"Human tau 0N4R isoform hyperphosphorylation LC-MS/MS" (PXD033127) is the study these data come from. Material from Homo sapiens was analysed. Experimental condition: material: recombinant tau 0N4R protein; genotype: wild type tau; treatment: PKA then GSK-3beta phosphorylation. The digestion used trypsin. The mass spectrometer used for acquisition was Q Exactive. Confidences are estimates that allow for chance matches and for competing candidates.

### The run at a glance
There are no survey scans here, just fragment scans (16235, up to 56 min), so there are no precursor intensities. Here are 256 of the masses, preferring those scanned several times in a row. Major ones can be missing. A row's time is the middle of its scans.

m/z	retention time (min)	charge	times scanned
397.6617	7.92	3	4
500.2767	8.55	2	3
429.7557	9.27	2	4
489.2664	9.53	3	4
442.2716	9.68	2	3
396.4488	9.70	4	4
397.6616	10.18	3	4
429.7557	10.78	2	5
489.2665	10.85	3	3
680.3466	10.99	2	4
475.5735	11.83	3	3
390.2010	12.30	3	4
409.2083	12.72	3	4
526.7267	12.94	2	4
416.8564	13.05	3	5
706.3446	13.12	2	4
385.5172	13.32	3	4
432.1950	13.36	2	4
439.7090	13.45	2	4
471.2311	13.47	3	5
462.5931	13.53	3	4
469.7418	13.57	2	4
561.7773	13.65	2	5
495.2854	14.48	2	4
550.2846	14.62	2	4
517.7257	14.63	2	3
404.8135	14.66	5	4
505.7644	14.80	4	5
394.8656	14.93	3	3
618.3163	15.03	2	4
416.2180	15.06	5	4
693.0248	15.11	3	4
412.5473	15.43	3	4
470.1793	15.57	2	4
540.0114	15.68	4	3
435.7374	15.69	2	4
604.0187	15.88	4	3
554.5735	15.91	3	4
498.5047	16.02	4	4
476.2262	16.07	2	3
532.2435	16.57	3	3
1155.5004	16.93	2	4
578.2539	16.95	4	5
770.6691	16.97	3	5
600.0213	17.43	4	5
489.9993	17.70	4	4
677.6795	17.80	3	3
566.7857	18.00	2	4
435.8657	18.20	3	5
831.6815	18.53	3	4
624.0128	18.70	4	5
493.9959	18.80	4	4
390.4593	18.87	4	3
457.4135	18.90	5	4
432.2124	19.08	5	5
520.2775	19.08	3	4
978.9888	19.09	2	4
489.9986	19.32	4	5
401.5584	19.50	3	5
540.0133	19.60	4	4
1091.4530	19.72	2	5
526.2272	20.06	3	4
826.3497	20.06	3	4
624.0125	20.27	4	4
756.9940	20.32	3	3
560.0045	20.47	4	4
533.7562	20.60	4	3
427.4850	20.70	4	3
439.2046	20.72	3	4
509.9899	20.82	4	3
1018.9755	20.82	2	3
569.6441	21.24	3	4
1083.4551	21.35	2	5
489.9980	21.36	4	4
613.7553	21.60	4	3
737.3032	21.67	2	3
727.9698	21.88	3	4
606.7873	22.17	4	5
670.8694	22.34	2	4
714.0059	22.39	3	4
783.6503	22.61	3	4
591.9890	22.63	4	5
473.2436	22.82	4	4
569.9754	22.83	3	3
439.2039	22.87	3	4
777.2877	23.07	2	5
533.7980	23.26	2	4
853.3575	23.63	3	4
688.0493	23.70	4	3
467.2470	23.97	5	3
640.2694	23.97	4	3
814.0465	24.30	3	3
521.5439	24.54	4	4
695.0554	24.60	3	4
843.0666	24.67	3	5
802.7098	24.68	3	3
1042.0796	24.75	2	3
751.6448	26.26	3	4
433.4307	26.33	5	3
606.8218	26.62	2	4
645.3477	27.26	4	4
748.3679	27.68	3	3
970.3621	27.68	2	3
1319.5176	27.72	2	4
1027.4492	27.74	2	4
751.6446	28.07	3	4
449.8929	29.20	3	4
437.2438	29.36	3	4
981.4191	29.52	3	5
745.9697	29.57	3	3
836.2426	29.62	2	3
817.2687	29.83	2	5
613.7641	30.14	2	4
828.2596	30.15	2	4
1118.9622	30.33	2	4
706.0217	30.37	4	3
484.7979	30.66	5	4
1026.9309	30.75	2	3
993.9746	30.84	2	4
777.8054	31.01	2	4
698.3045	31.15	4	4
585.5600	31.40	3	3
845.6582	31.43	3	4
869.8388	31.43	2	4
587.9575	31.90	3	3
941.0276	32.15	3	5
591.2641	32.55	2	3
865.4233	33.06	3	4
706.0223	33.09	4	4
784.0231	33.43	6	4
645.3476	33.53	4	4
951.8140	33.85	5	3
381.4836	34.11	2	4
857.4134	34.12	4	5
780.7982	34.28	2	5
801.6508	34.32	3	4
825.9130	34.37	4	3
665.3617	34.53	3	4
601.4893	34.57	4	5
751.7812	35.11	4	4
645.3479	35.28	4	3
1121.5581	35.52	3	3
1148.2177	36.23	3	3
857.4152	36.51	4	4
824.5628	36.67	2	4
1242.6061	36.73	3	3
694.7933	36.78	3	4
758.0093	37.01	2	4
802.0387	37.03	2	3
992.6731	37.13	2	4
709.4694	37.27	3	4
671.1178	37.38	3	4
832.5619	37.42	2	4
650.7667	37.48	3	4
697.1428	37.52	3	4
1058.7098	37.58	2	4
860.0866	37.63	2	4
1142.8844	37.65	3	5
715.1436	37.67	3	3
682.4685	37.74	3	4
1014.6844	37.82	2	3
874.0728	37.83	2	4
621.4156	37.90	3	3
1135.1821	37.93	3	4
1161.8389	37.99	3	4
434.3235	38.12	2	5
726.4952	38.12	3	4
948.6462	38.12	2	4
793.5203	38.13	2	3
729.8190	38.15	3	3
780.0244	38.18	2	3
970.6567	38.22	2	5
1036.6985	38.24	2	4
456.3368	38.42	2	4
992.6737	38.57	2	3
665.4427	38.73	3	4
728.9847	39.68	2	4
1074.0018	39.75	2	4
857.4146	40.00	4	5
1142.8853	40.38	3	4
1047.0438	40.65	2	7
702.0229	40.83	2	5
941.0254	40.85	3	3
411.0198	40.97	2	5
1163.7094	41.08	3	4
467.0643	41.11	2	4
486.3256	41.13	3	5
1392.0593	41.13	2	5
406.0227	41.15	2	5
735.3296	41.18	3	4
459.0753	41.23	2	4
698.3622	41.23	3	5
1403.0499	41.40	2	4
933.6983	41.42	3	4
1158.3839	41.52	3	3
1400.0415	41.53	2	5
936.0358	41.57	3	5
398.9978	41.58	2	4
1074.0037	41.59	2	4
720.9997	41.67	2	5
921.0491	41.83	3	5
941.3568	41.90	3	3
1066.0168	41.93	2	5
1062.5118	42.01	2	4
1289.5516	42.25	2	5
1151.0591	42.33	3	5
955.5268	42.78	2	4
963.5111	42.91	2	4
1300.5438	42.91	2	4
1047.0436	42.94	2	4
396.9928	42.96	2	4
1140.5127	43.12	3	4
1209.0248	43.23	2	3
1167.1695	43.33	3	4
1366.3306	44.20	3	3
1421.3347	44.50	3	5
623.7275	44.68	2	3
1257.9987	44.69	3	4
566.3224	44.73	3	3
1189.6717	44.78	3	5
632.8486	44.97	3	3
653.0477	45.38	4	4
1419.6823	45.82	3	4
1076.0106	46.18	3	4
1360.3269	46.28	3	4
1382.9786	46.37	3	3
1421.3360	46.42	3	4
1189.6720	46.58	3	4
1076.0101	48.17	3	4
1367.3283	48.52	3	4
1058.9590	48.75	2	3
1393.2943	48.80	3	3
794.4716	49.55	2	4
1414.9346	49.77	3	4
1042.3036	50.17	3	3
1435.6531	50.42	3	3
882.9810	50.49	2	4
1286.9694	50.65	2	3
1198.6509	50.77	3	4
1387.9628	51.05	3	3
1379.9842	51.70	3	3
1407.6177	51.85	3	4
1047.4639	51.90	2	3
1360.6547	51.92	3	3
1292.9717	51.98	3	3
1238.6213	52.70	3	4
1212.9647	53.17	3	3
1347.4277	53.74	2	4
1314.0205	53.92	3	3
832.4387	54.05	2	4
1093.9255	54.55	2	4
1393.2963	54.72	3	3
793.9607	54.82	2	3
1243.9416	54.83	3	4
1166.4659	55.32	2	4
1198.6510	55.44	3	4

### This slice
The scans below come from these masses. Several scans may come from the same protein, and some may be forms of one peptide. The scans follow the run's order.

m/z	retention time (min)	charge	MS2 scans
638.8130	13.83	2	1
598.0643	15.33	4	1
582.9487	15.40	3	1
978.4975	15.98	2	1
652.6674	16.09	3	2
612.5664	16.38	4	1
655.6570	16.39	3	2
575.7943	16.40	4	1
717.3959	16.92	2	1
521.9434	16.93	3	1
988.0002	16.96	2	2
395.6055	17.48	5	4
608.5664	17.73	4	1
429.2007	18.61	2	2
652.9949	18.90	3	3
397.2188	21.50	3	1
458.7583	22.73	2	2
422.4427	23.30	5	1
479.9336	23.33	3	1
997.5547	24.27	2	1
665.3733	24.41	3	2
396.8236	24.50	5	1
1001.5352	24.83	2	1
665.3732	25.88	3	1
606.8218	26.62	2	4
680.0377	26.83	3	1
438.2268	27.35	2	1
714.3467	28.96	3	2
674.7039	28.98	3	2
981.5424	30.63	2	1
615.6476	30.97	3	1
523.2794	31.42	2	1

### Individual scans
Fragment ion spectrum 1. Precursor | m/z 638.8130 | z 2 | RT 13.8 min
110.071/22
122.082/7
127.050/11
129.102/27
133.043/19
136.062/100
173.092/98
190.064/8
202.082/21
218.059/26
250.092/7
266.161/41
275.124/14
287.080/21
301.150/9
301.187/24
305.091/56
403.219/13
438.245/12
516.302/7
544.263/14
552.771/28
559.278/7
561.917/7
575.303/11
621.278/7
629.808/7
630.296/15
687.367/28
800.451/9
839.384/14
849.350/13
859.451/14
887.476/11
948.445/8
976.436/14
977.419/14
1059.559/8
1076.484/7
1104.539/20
Top candidate: C(cam)GSLGNIHHKPG
Confidence: 99%
Marked peaks:
173.092: y2
301.187: y3
438.245: y4
575.303: y5
859.451: y8
1059.559: y10
218.059: b2
305.091: b3
839.384: b8
976.436: b9
1104.539: b10
552.771: b10++
287.080: b3-H2O
544.263: b10-NH3++
133.043: a1
190.064: a2
948.445: a9
629.808: precursor-H2O++
630.296: precursor-NH3++
266.161: HK internal
275.124: HH internal
403.219: HHK internal
516.302: IHHK internal
110.071: immonium H

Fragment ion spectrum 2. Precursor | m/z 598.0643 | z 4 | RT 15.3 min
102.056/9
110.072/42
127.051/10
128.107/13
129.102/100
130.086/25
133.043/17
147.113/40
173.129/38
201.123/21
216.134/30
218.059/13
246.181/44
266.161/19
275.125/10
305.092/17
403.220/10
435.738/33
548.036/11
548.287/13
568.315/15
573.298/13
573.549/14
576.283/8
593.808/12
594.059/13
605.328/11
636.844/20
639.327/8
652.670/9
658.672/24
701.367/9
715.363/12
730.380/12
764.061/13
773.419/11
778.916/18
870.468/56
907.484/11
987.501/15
Top candidate: VTSKC(cam)GSLGNIHHKPGGGQVEVK
Confidence: 99%
Marked peaks:
147.113: y1
246.181: y2
773.419: y8
870.468: y9
435.738: y9++
568.315: y11++
636.844: y12++
778.916: y15++
907.484: y18++
605.328: y18+++
987.501: y19++
658.672: y19+++
701.367: y20+++
730.380: y21+++
548.036: y21++++
764.061: y22+++
573.298: y22++++
201.123: b2
576.283: b5
639.327: b19+++
715.363: b21+++
129.102: y1-H2O
130.086: y1-NH3
173.129: a2
548.287: a5
593.808: precursor-NH3++++
216.134: SK internal
218.059: C(cam)G internal
266.161: HK internal
275.125: HH internal
305.092: C(cam)GS internal
403.220: HHK internal
102.056: immonium E
110.072: immonium H
133.043: immonium C(cam)
573.549: y22++++ M+1
594.059: precursor-NH3++++ M+1

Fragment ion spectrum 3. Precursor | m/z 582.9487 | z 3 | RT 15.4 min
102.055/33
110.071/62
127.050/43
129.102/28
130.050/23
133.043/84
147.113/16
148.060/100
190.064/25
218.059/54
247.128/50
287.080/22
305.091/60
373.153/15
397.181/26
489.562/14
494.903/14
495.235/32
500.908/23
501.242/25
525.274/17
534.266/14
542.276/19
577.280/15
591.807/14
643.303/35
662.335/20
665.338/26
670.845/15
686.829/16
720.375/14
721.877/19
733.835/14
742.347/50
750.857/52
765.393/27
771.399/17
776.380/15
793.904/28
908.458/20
Compared with scan 1, this peptide measures about 470.21 Da heavier. Shared peaks include that scan's b2 and b3. Moved by the same mass: that scan's y2 to 643.303 (y7 here), y3 to 771.399 (y8 here), y4 to 908.458 (y9 here).
Top candidate: C(cam)GSLGNIHHKPGGGQVE
Confidence: 99%
Marked peaks:
148.060: y1
247.128: y2
643.303: y7
771.399: y8
908.458: y9
665.338: y13++
721.877: y14++
765.393: y15++
793.904: y16++
218.059: b2
305.091: b3
686.829: b14++
750.857: b15++
130.050: y1-H2O
287.080: b3-H2O
742.347: b15-NH3++
133.043: a1
190.064: a2
397.181: PGGGQ internal
102.055: immonium E
110.071: immonium H

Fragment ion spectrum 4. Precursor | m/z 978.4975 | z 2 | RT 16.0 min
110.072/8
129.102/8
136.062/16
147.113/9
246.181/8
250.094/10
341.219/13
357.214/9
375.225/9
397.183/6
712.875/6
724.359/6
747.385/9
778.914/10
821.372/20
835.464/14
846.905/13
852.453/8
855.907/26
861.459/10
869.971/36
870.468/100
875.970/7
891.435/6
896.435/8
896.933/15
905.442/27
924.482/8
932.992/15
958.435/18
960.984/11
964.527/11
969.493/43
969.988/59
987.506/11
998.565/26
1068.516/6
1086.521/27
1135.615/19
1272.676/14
Relative to scan 2, the neutral mass is about 433.25 Da lighter. The peaks in common include that scan's y1, y2, y9 and y15++.
Top candidate: C(cam)GS(-h2o)LGNIHHKPGGGQVEVK
Confidence: 90%
Marked peaks:
147.113: y1
246.181: y2
375.225: y3
870.468: y9
998.565: y10
1135.615: y11
1272.676: y12
778.914: y15++
835.464: y16++
869.971: y17++
821.372: b8
958.435: b9
1086.521: b10
855.907: b17++
905.442: b18++
129.102: y1-H2O
357.214: y3-H2O
852.453: y9-H2O
861.459: y17-NH3++
1068.516: b10-H2O
846.905: b17-H2O++
896.435: b18-H2O++
896.933: b18-NH3++
969.493: precursor-H2O++
969.988: precursor-NH3++
397.183: PGGGQ internal
110.072: immonium H

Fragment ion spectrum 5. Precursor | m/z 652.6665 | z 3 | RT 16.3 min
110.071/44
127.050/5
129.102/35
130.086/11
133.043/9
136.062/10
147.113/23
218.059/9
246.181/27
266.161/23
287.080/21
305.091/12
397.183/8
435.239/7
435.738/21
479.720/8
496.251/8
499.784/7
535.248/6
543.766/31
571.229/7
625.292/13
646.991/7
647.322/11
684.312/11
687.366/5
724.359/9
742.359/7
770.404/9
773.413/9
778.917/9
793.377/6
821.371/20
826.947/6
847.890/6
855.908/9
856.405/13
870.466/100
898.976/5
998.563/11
The same neutral mass as scan 4, in a different charge state and at about the same time. The peaks in common include scan 4's b8, b17++, y1, y2, y9, y10 and y15++.
Top candidate: C(cam)GS(-h2o)LGNIHHKPGGGQVEVK
Confidence: 70%
Marked peaks:
147.113: y1
246.181: y2
773.413: y8
870.466: y9
435.738: y9++
998.563: y10
499.784: y10++
778.917: y15++
218.059: b2
287.080: b3
571.229: b6
684.312: b7
821.371: b8
479.720: b9++
543.766: b10++
855.908: b17++
129.102: y1-H2O
130.086: y1-NH3
770.404: y15-NH3++
826.947: y16-NH3++
535.248: b10-NH3++
133.043: a1
793.377: a8
646.991: precursor-NH3+++
127.050: GS(-h2o) internal
266.161: HK internal
397.183: PGGGQ internal
496.251: PGGGQV internal
110.071: immonium H
647.322: precursor-NH3+++ M+1
856.405: b17++ M+1

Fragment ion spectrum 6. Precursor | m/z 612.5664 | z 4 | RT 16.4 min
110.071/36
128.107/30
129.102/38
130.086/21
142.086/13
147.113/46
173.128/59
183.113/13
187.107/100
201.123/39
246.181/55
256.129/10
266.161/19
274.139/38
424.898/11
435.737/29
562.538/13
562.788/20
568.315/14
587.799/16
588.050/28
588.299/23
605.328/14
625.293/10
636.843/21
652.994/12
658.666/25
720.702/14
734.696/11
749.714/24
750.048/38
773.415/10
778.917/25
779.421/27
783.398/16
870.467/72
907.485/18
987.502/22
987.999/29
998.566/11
Compared with scan 2, the neutral mass is about 58.01 Da heavier. Recurring here: scan 2's y8, y9, y9++, y11++, y12++, y15++, y18++ and y18+++. Moved by the same mass, divided by the ion's charge: scan 2's b21+++ to 734.696, y20+++ to 720.702, y21+++ to 749.714, y21++++ to 562.538, y22+++ to 783.398.
Top candidate: VTSK(cm)C(cam)GSLGNIHHKPGGGQVEVK
Confidence: 75%
Marked peaks:
147.113: y1
246.181: y2
773.415: y8
870.467: y9
435.737: y9++
998.566: y10
568.315: y11++
636.843: y12++
424.898: y12+++
778.917: y15++
907.485: y18++
605.328: y18+++
720.702: y20+++
749.714: y21+++
562.538: y21++++
783.398: y22+++
587.799: y22++++
201.123: b2
734.696: b21+++
129.102: y1-H2O
130.086: y1-NH3
183.113: b2-H2O
173.128: a2
256.129: SK(cm)-H2O internal
266.161: HK internal
274.139: SK(cm) internal
110.071: immonium H
562.788: y21++++ M+1
588.050: y22++++ M+1
588.299: y22++++ M+2
750.048: y21+++ M+1
779.421: y15++ M+1

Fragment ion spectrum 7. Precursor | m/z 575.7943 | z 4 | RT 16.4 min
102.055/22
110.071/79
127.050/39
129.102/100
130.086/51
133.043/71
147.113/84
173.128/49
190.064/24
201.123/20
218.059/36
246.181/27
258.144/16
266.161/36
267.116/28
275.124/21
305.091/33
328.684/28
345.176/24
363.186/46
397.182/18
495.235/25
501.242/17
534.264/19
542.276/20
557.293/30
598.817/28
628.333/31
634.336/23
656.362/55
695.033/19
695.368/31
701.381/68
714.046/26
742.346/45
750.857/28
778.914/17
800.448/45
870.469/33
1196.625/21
Top candidate: C(cam)GSLGNIHHKPGGGQVE(-h2o)VKSEK
Confidence: 20%
Lower-ranked matches: C(cam)GSLGNIHHKPGGGQVEVKS(-h2o)EK (10%); C(cam)GSLGNIHHKPGGGQVEVKSE(-h2o)K (10%)
The fragments leave the site open.
Marked peaks, assuming the first:
147.113: y1
363.186: y3
701.381: y6
800.448: y7
1196.625: y12
598.817: y12++
628.333: y18+++
695.033: y20+++
714.046: y21+++
218.059: b2
305.091: b3
750.857: b15++
129.102: y1-H2O
130.086: y1-NH3
258.144: y2-H2O
345.176: y3-H2O
742.346: b15-NH3++
133.043: a1
190.064: a2
173.128: SL-CO internal
201.123: SL internal
266.161: HK internal
275.124: HH internal
397.182: PGGGQ internal
102.055: immonium E
110.071: immonium H
695.368: y20+++ M+1

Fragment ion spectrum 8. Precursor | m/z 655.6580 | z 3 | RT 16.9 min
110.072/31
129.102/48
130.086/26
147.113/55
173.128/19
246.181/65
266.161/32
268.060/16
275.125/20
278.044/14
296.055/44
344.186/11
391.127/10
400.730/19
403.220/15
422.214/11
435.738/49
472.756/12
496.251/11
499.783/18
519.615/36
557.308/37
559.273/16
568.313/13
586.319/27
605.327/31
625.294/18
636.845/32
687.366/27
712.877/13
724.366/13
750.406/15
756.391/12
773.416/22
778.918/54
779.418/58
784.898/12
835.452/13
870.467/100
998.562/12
Compared with scan 4, the neutral mass is about 8.97 Da heavier. Recurring here: that scan's y1, y2, y9, y10 and y15++.
Top candidate: C(triox)GSLGNIHHKPGGGQVEVK
Confidence: 85%
Marked peaks:
147.113: y1
246.181: y2
773.416: y8
870.467: y9
435.738: y9++
998.562: y10
499.783: y10++
568.313: y11++
636.845: y12++
750.406: y14++
778.918: y15++
557.308: y16+++
586.319: y17+++
605.327: y18+++
296.055: b3
625.294: b12++
129.102: y1-H2O
130.086: y1-NH3
756.391: y8-NH3
278.044: b3-H2O
391.127: b4-H2O
268.060: a3
266.161: HK internal
275.125: HH internal
403.220: HHK internal
422.214: GNIH internal
496.251: PGGGQV internal
110.072: immonium H
779.418: y15++ M+1

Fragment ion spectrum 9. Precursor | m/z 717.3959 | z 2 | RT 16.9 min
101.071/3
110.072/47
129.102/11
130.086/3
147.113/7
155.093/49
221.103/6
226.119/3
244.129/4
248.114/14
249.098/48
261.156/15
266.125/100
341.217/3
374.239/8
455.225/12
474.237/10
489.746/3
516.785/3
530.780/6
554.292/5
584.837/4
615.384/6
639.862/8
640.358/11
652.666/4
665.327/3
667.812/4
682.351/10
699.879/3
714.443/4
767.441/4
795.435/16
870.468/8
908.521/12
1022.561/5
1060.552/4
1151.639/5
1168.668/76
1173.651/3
Top candidate: HQPGGGK(cm)VQIINK
Confidence: 70%
Marked peaks:
147.113: y1
261.156: y2
374.239: y3
615.384: y5
1168.668: y11
584.837: y11++
266.125: b2
474.237: b9++
1060.552: b10
530.780: b10++
129.102: y1-H2O
130.086: y1-NH3
244.129: y2-NH3
1151.639: y11-NH3
640.358: y12-NH3++
248.114: b2-H2O
249.098: b2-NH3
226.119: QP internal
341.217: VQI internal
455.225: PGGGK(cm) internal
554.292: PGGGK(cm)V internal
101.071: immonium Q
110.072: immonium H

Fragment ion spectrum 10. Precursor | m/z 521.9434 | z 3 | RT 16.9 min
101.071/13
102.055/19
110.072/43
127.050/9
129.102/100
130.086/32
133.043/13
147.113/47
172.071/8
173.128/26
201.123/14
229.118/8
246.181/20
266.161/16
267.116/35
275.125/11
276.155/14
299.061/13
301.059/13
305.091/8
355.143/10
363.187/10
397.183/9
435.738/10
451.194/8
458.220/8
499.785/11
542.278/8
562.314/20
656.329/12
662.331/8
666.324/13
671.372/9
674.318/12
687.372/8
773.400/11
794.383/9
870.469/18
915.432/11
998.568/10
Top candidate: KLDLSNVQSKC(cam)GSK
Confidence: 90%
Marked peaks:
147.113: y1
451.194: y4
666.324: y6
794.383: y7
671.372: b6
129.102: y1-H2O
130.086: y1-NH3
101.071: immonium Q
133.043: immonium C(cam)

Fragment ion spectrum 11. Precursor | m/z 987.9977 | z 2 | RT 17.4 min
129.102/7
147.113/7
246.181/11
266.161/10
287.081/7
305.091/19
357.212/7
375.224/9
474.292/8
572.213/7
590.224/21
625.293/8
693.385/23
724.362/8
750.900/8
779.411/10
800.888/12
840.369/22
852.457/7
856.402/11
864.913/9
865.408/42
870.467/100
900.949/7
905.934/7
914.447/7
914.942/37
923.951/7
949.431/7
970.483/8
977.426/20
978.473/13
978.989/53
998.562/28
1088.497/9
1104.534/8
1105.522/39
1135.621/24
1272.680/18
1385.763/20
Compared with scan 8, the neutral mass is about 10.03 Da heavier. Shared peaks include that scan's y1, y2, y9 and y10.
Top candidate: C(cam)GSLGN(deam)IHHKPGGGQVEVK
Confidence: 99%
Marked peaks:
147.113: y1
246.181: y2
375.224: y3
474.292: y4
870.467: y9
998.562: y10
1135.621: y11
1272.680: y12
1385.763: y13
693.385: y13++
750.900: y14++
779.411: y15++
305.091: b3
590.224: b6
840.369: b8
977.426: b9
1105.522: b10
800.888: b16++
865.408: b17++
914.942: b18++
129.102: y1-H2O
357.212: y3-H2O
852.457: y9-H2O
287.081: b3-H2O
572.213: b6-H2O
1088.497: b10-NH3
856.402: b17-H2O++
905.934: b18-H2O++
949.431: a9
978.989: precursor-H2O++
266.161: HK internal

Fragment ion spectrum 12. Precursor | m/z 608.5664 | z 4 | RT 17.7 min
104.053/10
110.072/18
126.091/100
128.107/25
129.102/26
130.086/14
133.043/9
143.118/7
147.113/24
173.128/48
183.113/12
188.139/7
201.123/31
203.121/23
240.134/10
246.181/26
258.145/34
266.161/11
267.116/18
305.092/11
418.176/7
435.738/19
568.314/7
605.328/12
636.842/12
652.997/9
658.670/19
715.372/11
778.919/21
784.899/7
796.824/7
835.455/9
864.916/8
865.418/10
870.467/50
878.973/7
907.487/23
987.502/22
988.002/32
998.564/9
Compared with scan 2, this peptide measures about 42.01 Da heavier. The peaks in common include scan 2's y9++, y11++, y12++, y15++, y18++, y18+++, y19++ and y19+++. Moved by the same mass, divided by the ion's charge: scan 2's y20+++ to 715.372.
Top candidate: VTSK(ac)C(cam)GSLGNIHHKPGGGQVEVK
Confidence: 90%
Marked peaks:
147.113: y1
246.181: y2
870.467: y9
435.738: y9++
998.564: y10
568.314: y11++
636.842: y12++
778.919: y15++
835.455: y16++
878.973: y17++
907.487: y18++
605.328: y18+++
987.502: y19++
658.670: y19+++
715.372: y20+++
201.123: b2
129.102: y1-H2O
130.086: y1-NH3
183.113: b2-H2O
173.128: a2
240.134: SK(ac)-H2O internal
258.145: SK(ac) internal
266.161: HK internal
305.092: C(cam)GS internal
418.176: SK(ac)C(cam) internal
110.072: immonium H
126.091: immonium K(ac)-NH3
133.043: immonium C(cam)
143.118: immonium K(ac)
988.002: y19++ M+1

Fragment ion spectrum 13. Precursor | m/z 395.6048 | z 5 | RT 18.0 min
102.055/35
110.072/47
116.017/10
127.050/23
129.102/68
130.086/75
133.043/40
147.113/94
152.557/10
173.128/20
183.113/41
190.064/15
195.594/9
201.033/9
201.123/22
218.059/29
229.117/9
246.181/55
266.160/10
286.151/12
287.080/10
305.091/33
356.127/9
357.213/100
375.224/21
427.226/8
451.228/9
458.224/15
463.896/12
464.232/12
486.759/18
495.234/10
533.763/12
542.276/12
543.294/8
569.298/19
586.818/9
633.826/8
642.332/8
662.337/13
Against scan 11, the neutral mass is about 0.99 Da lighter. The peaks in common include scan 11's b3, y1, y2 and y3.
Top candidate: C(cam)GSLGNIHHKPGGGQVEVK
Confidence: 90%
Marked peaks:
147.113: y1
246.181: y2
375.224: y3
218.059: b2
305.091: b3
458.224: b14+++
129.102: y1-H2O
130.086: y1-NH3
357.213: y3-H2O
427.226: y9-NH3++
287.080: b3-H2O
133.043: a1
190.064: a2
173.128: SL-CO internal
183.113: SL-H2O internal
201.123: SL internal
229.117: VE internal
266.160: HK internal
102.055: immonium E
110.072: immonium H

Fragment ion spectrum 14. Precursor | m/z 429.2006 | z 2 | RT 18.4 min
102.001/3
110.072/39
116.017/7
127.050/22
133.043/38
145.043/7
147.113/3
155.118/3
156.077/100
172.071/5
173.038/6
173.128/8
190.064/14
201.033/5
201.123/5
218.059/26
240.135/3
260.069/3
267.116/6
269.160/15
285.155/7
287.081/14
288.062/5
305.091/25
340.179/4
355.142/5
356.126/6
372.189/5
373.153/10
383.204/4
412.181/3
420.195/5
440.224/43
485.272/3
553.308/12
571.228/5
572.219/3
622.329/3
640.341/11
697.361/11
Relative to scan 1, the neutral mass is about 419.22 Da lighter. Recurring here: scan 1's b2 and b3. Moved by the same mass: that scan's y5 to 156.077 (y1 here), y8 to 440.224 (y4 here), y10 to 640.341 (y6 here).
Top candidate: C(cam)GSLGNIH
Confidence: 99%
Marked peaks:
156.077: y1
269.160: y2
383.204: y3
440.224: y4
553.308: y5
640.341: y6
697.361: y7
218.059: b2
305.091: b3
622.329: y6-H2O
340.179: y7-H2O++
287.081: b3-H2O
571.228: b6-H2O
133.043: a1
190.064: a2
420.195: precursor-H2O++
172.071: GN internal
173.128: SL-CO internal
201.123: SL internal
285.155: LGN internal
372.189: SLGN internal
110.072: immonium H

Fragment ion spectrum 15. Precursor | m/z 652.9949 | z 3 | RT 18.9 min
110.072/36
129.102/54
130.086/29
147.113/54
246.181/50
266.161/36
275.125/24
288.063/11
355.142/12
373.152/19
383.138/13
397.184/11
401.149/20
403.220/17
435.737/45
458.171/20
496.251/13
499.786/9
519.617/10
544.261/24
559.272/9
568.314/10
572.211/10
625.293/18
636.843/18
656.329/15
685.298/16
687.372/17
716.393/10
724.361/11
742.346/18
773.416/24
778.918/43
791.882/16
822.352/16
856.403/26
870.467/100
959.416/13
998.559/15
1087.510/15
Compared with scan 13, this peptide measures about 17.02 Da lighter. Recurring here: that scan's y1 and y2. Shifted by that mass: scan 13's b3 to 288.063.
Top candidate: C(pyrocam)GSLGNIHHKPGGGQVEVK
Confidence: 70%
Marked peaks:
147.113: y1
246.181: y2
716.393: y7
773.416: y8
870.467: y9
435.737: y9++
998.559: y10
499.786: y10++
568.314: y11++
636.843: y12++
778.918: y15++
288.063: b3
401.149: b4
458.171: b5
572.211: b6
685.298: b7
822.352: b8
959.416: b9
1087.510: b10
544.261: b10++
742.346: b15++
791.882: b16++
856.403: b17++
129.102: y1-H2O
130.086: y1-NH3
383.138: b4-H2O
373.152: a4
266.161: HK internal
275.125: HH internal
397.184: PGGGQ internal
403.220: HHK internal
496.251: PGGGQV internal
110.072: immonium H

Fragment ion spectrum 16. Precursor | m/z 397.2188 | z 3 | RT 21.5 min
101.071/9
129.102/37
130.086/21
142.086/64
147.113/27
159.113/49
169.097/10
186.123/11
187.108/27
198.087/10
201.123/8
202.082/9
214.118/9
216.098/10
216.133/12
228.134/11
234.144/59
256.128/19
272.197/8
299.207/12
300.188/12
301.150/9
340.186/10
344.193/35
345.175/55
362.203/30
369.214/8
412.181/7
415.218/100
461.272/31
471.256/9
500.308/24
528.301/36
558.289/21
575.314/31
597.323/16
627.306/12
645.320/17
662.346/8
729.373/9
Top candidate: K(cm)LDLSNVQSK
Confidence: 70%
Marked peaks:
147.113: y1
234.144: y2
362.203: y3
461.272: y4
575.314: y5
662.346: y6
300.188: b2
415.218: b3
528.301: b4
729.373: b6
129.102: y1-H2O
130.086: y1-NH3
216.133: y2-H2O
344.193: y3-H2O
345.175: y3-NH3
558.289: y5-NH3
645.320: y6-NH3
142.086: b2-NH3++
597.323: b5-H2O
159.113: a1
272.197: a2
500.308: a4
186.123: NV-CO internal
198.087: QS-H2O internal
201.123: LS internal
202.082: SN internal
214.118: NV internal
216.098: QS internal
228.134: VQ internal
301.150: SNV internal
101.071: immonium Q

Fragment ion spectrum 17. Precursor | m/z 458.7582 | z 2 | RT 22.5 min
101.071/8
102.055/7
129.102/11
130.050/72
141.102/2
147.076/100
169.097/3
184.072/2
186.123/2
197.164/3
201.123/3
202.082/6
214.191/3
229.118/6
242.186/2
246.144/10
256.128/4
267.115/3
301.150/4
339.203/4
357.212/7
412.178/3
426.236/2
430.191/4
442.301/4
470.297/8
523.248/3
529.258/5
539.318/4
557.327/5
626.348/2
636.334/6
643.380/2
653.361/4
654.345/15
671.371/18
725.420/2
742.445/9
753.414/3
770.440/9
Top candidate: KLDLSNVQ
Confidence: 99%
Marked peaks:
147.076: y1
246.144: y2
242.186: b2
357.212: b3
470.297: b4
557.327: b5
671.371: b6
770.440: b7
130.050: y1-NH3
229.118: y2-NH3
430.191: y4-NH3
339.203: b3-H2O
539.318: b5-H2O
653.361: b6-H2O
654.345: b6-NH3
753.414: b7-NH3
214.191: a2
442.301: a4
643.380: a6
742.445: a7
184.072: SN-H2O internal
201.123: LS internal
202.082: SN internal
301.150: SNV internal
101.071: immonium Q

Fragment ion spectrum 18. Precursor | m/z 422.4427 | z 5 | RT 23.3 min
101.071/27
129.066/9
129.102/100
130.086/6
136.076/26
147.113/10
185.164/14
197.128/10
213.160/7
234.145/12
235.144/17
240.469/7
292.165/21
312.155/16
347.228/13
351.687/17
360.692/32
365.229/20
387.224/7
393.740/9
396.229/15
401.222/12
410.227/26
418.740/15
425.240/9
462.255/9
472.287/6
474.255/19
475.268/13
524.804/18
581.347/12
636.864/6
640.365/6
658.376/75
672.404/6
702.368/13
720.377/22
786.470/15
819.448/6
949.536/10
Top candidate: KHVPGGGSVQIVYKPVDLSK
Confidence: 99%
Marked peaks:
147.113: y1
234.145: y2
347.228: y3
462.255: y4
658.376: y6
786.470: y7
393.740: y7++
949.536: y8
475.268: y8++
524.804: y9++
581.347: y10++
365.229: b3
720.377: b8
360.692: b8++
819.448: b9
410.227: b9++
474.255: b10++
387.224: b12+++
129.102: y1-H2O
130.086: y1-NH3
640.365: y6-H2O
636.864: y11-NH3++
702.368: b8-H2O
351.687: b8-H2O++
401.222: b9-H2O++
185.164: IV-CO internal
197.128: VP internal
213.160: IV internal
292.165: YK internal
312.155: PVD internal
425.240: PVDL internal
101.071: immonium Q
136.076: immonium Y

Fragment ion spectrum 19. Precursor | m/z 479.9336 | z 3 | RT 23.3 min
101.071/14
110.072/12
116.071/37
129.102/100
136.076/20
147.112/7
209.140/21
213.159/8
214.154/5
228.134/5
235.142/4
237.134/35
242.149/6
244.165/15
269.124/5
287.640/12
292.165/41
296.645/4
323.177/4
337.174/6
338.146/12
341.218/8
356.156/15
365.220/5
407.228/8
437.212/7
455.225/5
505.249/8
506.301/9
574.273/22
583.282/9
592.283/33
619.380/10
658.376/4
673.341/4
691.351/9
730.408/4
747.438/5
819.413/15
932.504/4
Top candidate: HVPGGGSVQIVYKP
Confidence: 99%
Marked peaks:
116.071: y1
244.165: y2
407.228: y3
506.301: y4
619.380: y5
747.438: y6
237.134: b2
505.249: b6
592.283: b7
296.645: b7++
691.351: b8
819.413: b9
730.408: y6-NH3
574.273: b7-H2O
287.640: b7-H2O++
673.341: b8-H2O
337.174: b8-H2O++
209.140: a2
213.159: IV internal
214.154: QI-CO internal
228.134: VQ internal
242.149: QI internal
269.124: PGGG internal
292.165: YK internal
341.218: VQI internal
356.156: PGGGS internal
455.225: PGGGSV internal
101.071: immonium Q
110.072: immonium H
136.076: immonium Y

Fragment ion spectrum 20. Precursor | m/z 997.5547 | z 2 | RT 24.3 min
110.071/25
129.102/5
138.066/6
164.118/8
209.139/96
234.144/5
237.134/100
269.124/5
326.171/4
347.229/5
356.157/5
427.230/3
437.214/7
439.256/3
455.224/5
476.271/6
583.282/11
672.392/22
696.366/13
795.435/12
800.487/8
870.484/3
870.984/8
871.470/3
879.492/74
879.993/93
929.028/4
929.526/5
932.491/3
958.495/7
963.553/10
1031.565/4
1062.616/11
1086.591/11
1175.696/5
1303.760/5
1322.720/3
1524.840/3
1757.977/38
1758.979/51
Top candidate: no peptide assigned

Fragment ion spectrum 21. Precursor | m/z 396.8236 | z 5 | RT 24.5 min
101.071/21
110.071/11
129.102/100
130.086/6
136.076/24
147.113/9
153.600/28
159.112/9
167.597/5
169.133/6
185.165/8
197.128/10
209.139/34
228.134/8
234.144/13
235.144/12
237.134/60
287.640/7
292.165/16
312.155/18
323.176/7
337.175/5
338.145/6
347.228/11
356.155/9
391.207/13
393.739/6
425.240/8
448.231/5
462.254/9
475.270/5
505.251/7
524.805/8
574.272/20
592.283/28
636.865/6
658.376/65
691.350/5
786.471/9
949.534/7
Compared with scan 18, the neutral mass is about 128.10 Da lighter. Shared peaks include that scan's y3, y4, y6, y7, y7++, y8, y8++ and y9++. Moved by the same mass: scan 18's b3 to 237.134 (b2 here), b8 to 592.283 (b7 here), b9 to 691.350 (b8 here).
Top candidate: HVPGGGSVQIVYKPVDLSK
Confidence: 99%
Marked peaks:
147.113: y1
234.144: y2
347.228: y3
462.254: y4
658.376: y6
786.471: y7
393.739: y7++
949.534: y8
475.270: y8++
524.805: y9++
237.134: b2
167.597: b3++
391.207: b4
448.231: b5
505.251: b6
592.283: b7
691.350: b8
129.102: y1-H2O
130.086: y1-NH3
636.865: y11-NH3++
574.272: b7-H2O
287.640: b7-H2O++
337.175: b8-H2O++
209.139: a2
169.133: VP-CO internal
197.128: VP internal
228.134: VQ internal
292.165: YK internal
312.155: PVD internal
356.155: PGGGS internal
425.240: PVDL internal
101.071: immonium Q
110.071: immonium H
136.076: immonium Y

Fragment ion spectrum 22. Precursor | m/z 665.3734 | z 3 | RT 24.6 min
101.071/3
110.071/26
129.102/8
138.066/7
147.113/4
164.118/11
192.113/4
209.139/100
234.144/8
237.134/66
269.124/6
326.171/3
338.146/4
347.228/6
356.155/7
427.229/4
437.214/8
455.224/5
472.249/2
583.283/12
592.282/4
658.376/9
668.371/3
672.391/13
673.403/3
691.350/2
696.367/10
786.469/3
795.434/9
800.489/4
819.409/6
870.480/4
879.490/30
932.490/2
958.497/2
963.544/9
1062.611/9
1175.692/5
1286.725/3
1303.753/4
Top candidate: unassigned

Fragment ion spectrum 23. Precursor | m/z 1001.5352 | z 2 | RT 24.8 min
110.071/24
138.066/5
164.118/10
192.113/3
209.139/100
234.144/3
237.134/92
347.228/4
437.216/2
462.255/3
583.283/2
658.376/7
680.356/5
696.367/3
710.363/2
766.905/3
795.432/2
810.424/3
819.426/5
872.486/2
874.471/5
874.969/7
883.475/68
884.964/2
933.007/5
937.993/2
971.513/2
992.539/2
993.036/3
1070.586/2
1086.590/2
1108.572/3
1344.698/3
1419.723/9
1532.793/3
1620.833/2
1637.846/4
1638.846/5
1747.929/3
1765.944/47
Top candidate: none found

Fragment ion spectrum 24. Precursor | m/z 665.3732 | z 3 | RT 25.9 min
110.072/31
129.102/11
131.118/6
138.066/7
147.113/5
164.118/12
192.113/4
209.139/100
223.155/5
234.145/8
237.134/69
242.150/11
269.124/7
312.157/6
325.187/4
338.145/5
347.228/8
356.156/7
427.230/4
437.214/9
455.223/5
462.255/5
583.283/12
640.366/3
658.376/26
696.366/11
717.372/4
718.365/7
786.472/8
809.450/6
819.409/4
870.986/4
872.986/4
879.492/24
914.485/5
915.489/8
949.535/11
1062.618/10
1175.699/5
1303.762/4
Top candidate: unassigned

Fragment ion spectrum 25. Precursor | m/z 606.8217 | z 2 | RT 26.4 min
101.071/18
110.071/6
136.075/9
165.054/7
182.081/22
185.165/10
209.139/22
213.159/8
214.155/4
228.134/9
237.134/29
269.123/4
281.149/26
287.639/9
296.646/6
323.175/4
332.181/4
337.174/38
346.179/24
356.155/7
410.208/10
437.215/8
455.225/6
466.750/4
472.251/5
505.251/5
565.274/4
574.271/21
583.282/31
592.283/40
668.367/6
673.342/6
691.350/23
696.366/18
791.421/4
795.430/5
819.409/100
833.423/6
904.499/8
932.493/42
Relative to scan 19, this peptide measures about 225.15 Da lighter. The peaks in common include scan 19's b2, b6, b7, b7++, b8 and b9. Shifted by that mass: scan 19's y3 to 182.081 (y1 here), y4 to 281.149 (y2 here).
Top candidate: HVPGGGSVQIVY
Confidence: 99%
Marked peaks:
182.081: y1
281.149: y2
237.134: b2
505.251: b6
592.283: b7
296.646: b7++
691.350: b8
346.179: b8++
819.409: b9
410.208: b9++
932.493: b10
466.750: b10++
574.271: b7-H2O
287.639: b7-H2O++
673.342: b8-H2O
337.174: b8-H2O++
209.139: a2
904.499: a10
185.165: IV-CO internal
213.159: IV internal
228.134: VQ internal
269.123: PGGG internal
356.155: PGGGS internal
455.225: PGGGSV internal
101.071: immonium Q
110.071: immonium H
136.075: immonium Y

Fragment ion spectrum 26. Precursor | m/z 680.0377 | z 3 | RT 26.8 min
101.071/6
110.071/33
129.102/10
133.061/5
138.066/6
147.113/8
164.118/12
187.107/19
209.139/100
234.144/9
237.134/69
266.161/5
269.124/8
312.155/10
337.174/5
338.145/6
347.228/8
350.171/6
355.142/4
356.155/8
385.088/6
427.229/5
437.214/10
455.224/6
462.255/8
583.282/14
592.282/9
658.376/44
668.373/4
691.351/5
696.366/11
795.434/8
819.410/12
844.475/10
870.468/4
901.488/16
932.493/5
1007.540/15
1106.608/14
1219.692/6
Relative to scan 21, this peptide measures about 58.01 Da heavier. The peaks in common include that scan's b2, b7, b8, y1, y2, y3, y4 and y6. Moved by the same mass: scan 21's y7 to 844.475, y8 to 1007.540.
Top candidate: HVPGGGSVQIVYK(cm)PVDLSK
Confidence: 75%
Marked peaks:
147.113: y1
234.144: y2
347.228: y3
462.255: y4
658.376: y6
844.475: y7
1007.540: y8
1106.608: y9
1219.692: y10
901.488: y17++
237.134: b2
592.282: b7
691.351: b8
819.410: b9
932.493: b10
129.102: y1-H2O
337.174: b8-H2O++
209.139: a2
187.107: SV internal
269.124: PGGG internal
312.155: PVD internal
350.171: YK(cm) internal
356.155: PGGGS internal
455.224: PGGGSV internal
101.071: immonium Q
110.071: immonium H

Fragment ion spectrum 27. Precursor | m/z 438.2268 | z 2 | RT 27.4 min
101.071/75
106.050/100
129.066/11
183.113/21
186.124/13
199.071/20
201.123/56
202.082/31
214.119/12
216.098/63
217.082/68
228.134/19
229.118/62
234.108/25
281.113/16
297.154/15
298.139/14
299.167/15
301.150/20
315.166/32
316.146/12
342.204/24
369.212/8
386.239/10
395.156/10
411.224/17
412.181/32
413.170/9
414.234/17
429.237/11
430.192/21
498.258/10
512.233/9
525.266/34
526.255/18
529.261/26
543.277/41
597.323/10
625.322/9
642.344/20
Top candidate: LDLSNVQS
Confidence: 99%
Marked peaks:
106.050: y1
234.108: y2
229.118: b2
342.204: b3
429.237: b4
543.277: b5
642.344: b6
216.098: y2-H2O
217.082: y2-NH3
315.166: y3-H2O
316.146: y3-NH3
430.192: y4-NH3
411.224: b4-H2O
525.266: b5-H2O
526.255: b5-NH3
625.322: b6-NH3
201.123: a2
186.124: NV-CO internal
202.082: SN internal
214.119: NV internal
228.134: VQ internal
301.150: SNV internal
414.234: LSNV internal
101.071: immonium Q

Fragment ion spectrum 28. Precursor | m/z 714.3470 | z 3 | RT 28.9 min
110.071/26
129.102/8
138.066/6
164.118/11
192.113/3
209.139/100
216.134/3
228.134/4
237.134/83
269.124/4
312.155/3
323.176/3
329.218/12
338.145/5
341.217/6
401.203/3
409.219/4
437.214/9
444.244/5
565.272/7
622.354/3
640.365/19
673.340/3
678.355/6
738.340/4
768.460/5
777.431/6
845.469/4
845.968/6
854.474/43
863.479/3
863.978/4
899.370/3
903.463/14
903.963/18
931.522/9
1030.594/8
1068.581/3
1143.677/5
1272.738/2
Top candidate: HVPGGGS(ph)VQIVYKPVDLS(ph)K at M+1
Confidence: 99%
Marked peaks:
738.340: y6
237.134: b2
899.370: b9
129.102: y1-H2O
216.134: y2-H3PO4
329.218: y3-H3PO4
444.244: y4-H3PO4
640.365: y6-H3PO4
768.460: y7-H3PO4
931.522: y8-H3PO4
1030.594: y9-H3PO4
1143.677: y10-H3PO4
903.463: y17-H3PO4++
673.340: b8-H3PO4
401.203: b9-H3PO4++
209.139: a2
228.134: VQ internal
269.124: PGGG internal
312.155: PVD internal
341.217: VQI internal
110.071: immonium H
903.963: y17-H3PO4++ M+1

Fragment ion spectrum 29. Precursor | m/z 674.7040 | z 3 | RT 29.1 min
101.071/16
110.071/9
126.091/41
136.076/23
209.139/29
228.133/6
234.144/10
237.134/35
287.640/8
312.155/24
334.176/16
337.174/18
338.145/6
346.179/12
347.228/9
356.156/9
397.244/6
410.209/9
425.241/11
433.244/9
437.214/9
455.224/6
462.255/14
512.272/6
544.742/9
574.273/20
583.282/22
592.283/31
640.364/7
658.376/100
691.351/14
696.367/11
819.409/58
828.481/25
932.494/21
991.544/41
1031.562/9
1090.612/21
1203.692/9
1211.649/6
Against scan 21, the neutral mass is about 42.01 Da heavier. The peaks in common include that scan's b2, b7, b8, y2, y3, y4 and y6. Shifted by that mass: that scan's y7 to 828.481, y8 to 991.544.
Top candidate: HVPGGGSVQIVYK(ac)PVDLSK
Confidence: 90%
Marked peaks:
234.144: y2
347.228: y3
462.255: y4
658.376: y6
828.481: y7
991.544: y8
1090.612: y9
1203.692: y10
237.134: b2
592.283: b7
691.351: b8
346.179: b8++
819.409: b9
410.209: b9++
932.494: b10
1031.562: b11
640.364: y6-H2O
574.273: b7-H2O
287.640: b7-H2O++
337.174: b8-H2O++
209.139: a2
228.133: VQ internal
312.155: PVD internal
334.176: YK(ac) internal
356.156: PGGGS internal
425.241: PVDL internal
433.244: VYK(ac) internal
455.224: PGGGSV internal
512.272: PVDLS internal
101.071: immonium Q
110.071: immonium H
126.091: immonium K(ac)-NH3
136.076: immonium Y

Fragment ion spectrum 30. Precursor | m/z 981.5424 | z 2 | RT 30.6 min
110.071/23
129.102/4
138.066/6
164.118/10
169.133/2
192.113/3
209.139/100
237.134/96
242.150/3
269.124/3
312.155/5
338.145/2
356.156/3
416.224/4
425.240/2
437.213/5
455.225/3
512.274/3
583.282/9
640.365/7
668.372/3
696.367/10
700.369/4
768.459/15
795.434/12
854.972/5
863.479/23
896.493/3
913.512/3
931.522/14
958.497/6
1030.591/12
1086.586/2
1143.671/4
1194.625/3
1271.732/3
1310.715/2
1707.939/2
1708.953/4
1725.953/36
Top candidate: HVPGGGSVQIVYKPVDLS(-h2o)K
Confidence: 15%
Lower-ranked matches: HVPGGGSVQIVYKPVD(-h2o)LSK (15%)
The fragments leave the site open.
Marked peaks, assuming the first:
640.365: y6
768.459: y7
931.522: y8
1030.591: y9
1143.671: y10
1271.732: y11
1725.953: y17
863.479: y17++
237.134: b2
1194.625: b12
129.102: y1-H2O
913.512: y8-H2O
1707.939: y17-H2O
854.972: y17-NH3++
209.139: a2
242.150: QI internal
269.124: PGGG internal
312.155: PVD internal
356.156: PGGGS internal
425.240: PVDL internal
455.225: PGGGSV internal
110.071: immonium H
1708.953: y17-H2O M+1

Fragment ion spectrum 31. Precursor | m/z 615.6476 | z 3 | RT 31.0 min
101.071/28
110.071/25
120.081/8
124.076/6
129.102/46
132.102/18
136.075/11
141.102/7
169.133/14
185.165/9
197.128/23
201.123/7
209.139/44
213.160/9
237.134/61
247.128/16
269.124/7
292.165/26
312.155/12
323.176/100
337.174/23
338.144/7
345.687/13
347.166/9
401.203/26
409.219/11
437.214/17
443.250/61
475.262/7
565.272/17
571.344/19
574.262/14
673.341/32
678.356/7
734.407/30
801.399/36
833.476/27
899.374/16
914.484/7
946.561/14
Top candidate: HVPGGGS(ph)VQIVYKPVDL
Confidence: 99%
Marked peaks:
132.102: y1
247.128: y2
443.250: y4
571.344: y5
734.407: y6
833.476: y7
946.561: y8
237.134: b2
899.374: b9
673.341: b8-H3PO4
337.174: b8-H3PO4++
801.399: b9-H3PO4
401.203: b9-H3PO4++
914.484: b10-H3PO4
209.139: a2
169.133: VP-CO internal
185.165: IV-CO internal
197.128: VP internal
213.160: IV internal
269.124: PGGG internal
292.165: YK internal
312.155: PVD internal
101.071: immonium Q
110.071: immonium H
136.075: immonium Y

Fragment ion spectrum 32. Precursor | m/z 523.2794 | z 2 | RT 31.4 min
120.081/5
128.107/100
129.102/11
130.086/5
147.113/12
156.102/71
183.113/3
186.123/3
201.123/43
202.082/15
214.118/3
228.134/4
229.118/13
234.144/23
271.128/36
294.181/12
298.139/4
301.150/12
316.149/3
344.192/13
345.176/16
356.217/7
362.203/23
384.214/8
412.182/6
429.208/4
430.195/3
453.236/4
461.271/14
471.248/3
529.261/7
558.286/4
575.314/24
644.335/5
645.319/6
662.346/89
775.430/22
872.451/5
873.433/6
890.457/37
Top candidate: (ac)-LDLSNVQSK
Confidence: 90%
Marked peaks:
147.113: y1
234.144: y2
362.203: y3
461.271: y4
575.314: y5
662.346: y6
775.430: y7
890.457: y8
156.102: b1
271.128: b2
384.214: b3
471.248: b4
129.102: y1-H2O
130.086: y1-NH3
344.192: y3-H2O
345.176: y3-NH3
558.286: y5-NH3
644.335: y6-H2O
645.319: y6-NH3
872.451: y8-H2O
873.433: y8-NH3
453.236: b4-H2O
128.107: a1
356.217: a3
183.113: LS-H2O internal
186.123: NV-CO internal
201.123: LS internal
202.082: SN internal
214.118: NV internal
228.134: VQ internal
229.118: DL internal
298.139: DLS-H2O internal
301.150: SNV internal
316.149: DLS internal
429.208: SNVQ internal
430.195: DLSN internal

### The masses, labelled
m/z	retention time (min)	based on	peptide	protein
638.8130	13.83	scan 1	C(cam)GSLGNIHHKPG	MAPT
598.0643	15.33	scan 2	VTSKC(cam)GSLGNIHHKPGGGQVEVK	MAPT
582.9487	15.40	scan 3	C(cam)GSLGNIHHKPGGGQVE	MAPT
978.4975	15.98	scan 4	C(cam)GS(-h2o)LGNIHHKPGGGQVEVK	MAPT
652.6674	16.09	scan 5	C(cam)GS(-h2o)LGNIHHKPGGGQVEVK (uncertain)	MAPT, if the peptide is right
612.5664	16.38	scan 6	VTSK(cm)C(cam)GSLGNIHHKPGGGQVEVK (uncertain)	MAPT, if the peptide is right
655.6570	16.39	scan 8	C(triox)GSLGNIHHKPGGGQVEVK	MAPT
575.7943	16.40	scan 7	C(cam)GSLGNIHHKPGGGQVE(-h2o)VKSEK (only a guess)	MAPT, if the peptide is right
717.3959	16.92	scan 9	HQPGGGK(cm)VQIINK (uncertain)	MAPT, if the peptide is right
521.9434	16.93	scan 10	KLDLSNVQSKC(cam)GSK	MAPT
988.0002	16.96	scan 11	C(cam)GSLGN(deam)IHHKPGGGQVEVK	MAPT
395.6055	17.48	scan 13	C(cam)GSLGNIHHKPGGGQVEVK	MAPT
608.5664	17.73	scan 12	VTSK(ac)C(cam)GSLGNIHHKPGGGQVEVK	MAPT
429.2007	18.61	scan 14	C(cam)GSLGNIH	MAPT
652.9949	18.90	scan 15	C(pyrocam)GSLGNIHHKPGGGQVEVK (uncertain)	MAPT, if the peptide is right
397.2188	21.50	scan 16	K(cm)LDLSNVQSK (uncertain)	MAPT, if the peptide is right
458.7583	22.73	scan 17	KLDLSNVQ	MAPT
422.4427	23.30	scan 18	KHVPGGGSVQIVYKPVDLSK	MAPT
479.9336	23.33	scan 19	HVPGGGSVQIVYKP	MAPT
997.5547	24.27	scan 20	no label	-
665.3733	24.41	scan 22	no label	-
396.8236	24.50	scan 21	HVPGGGSVQIVYKPVDLSK	MAPT
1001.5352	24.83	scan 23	no label	-
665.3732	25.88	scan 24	no label	-
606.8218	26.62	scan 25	HVPGGGSVQIVY	MAPT
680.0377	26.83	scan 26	HVPGGGSVQIVYK(cm)PVDLSK (uncertain)	MAPT, if the peptide is right
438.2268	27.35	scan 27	LDLSNVQS	MAPT
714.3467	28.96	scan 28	HVPGGGS(ph)VQIVYKPVDLS(ph)K at M+1	MAPT
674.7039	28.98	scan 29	HVPGGGSVQIVYK(ac)PVDLSK	MAPT
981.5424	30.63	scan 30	HVPGGGSVQIVYKPVDLS(-h2o)K (only a guess)	MAPT, if the peptide is right
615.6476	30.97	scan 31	HVPGGGS(ph)VQIVYKPVDL	MAPT
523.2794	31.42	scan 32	(ac)-LDLSNVQSK	MAPT

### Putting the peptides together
- Scans 1, 2, 3, 4, 8, 10, 11, 12, 13, 14, 17, 18, 19, 21, 25, 27, 28, 29, 31 and 32: 14 peptides of Microtubule-associated protein tau (MAPT, P10636). These scans cover residues 598-611 and 615-657 of its 758 residues. Scans 5, 6, 7, 9, 15, 16, 26 and 30 may belong here too.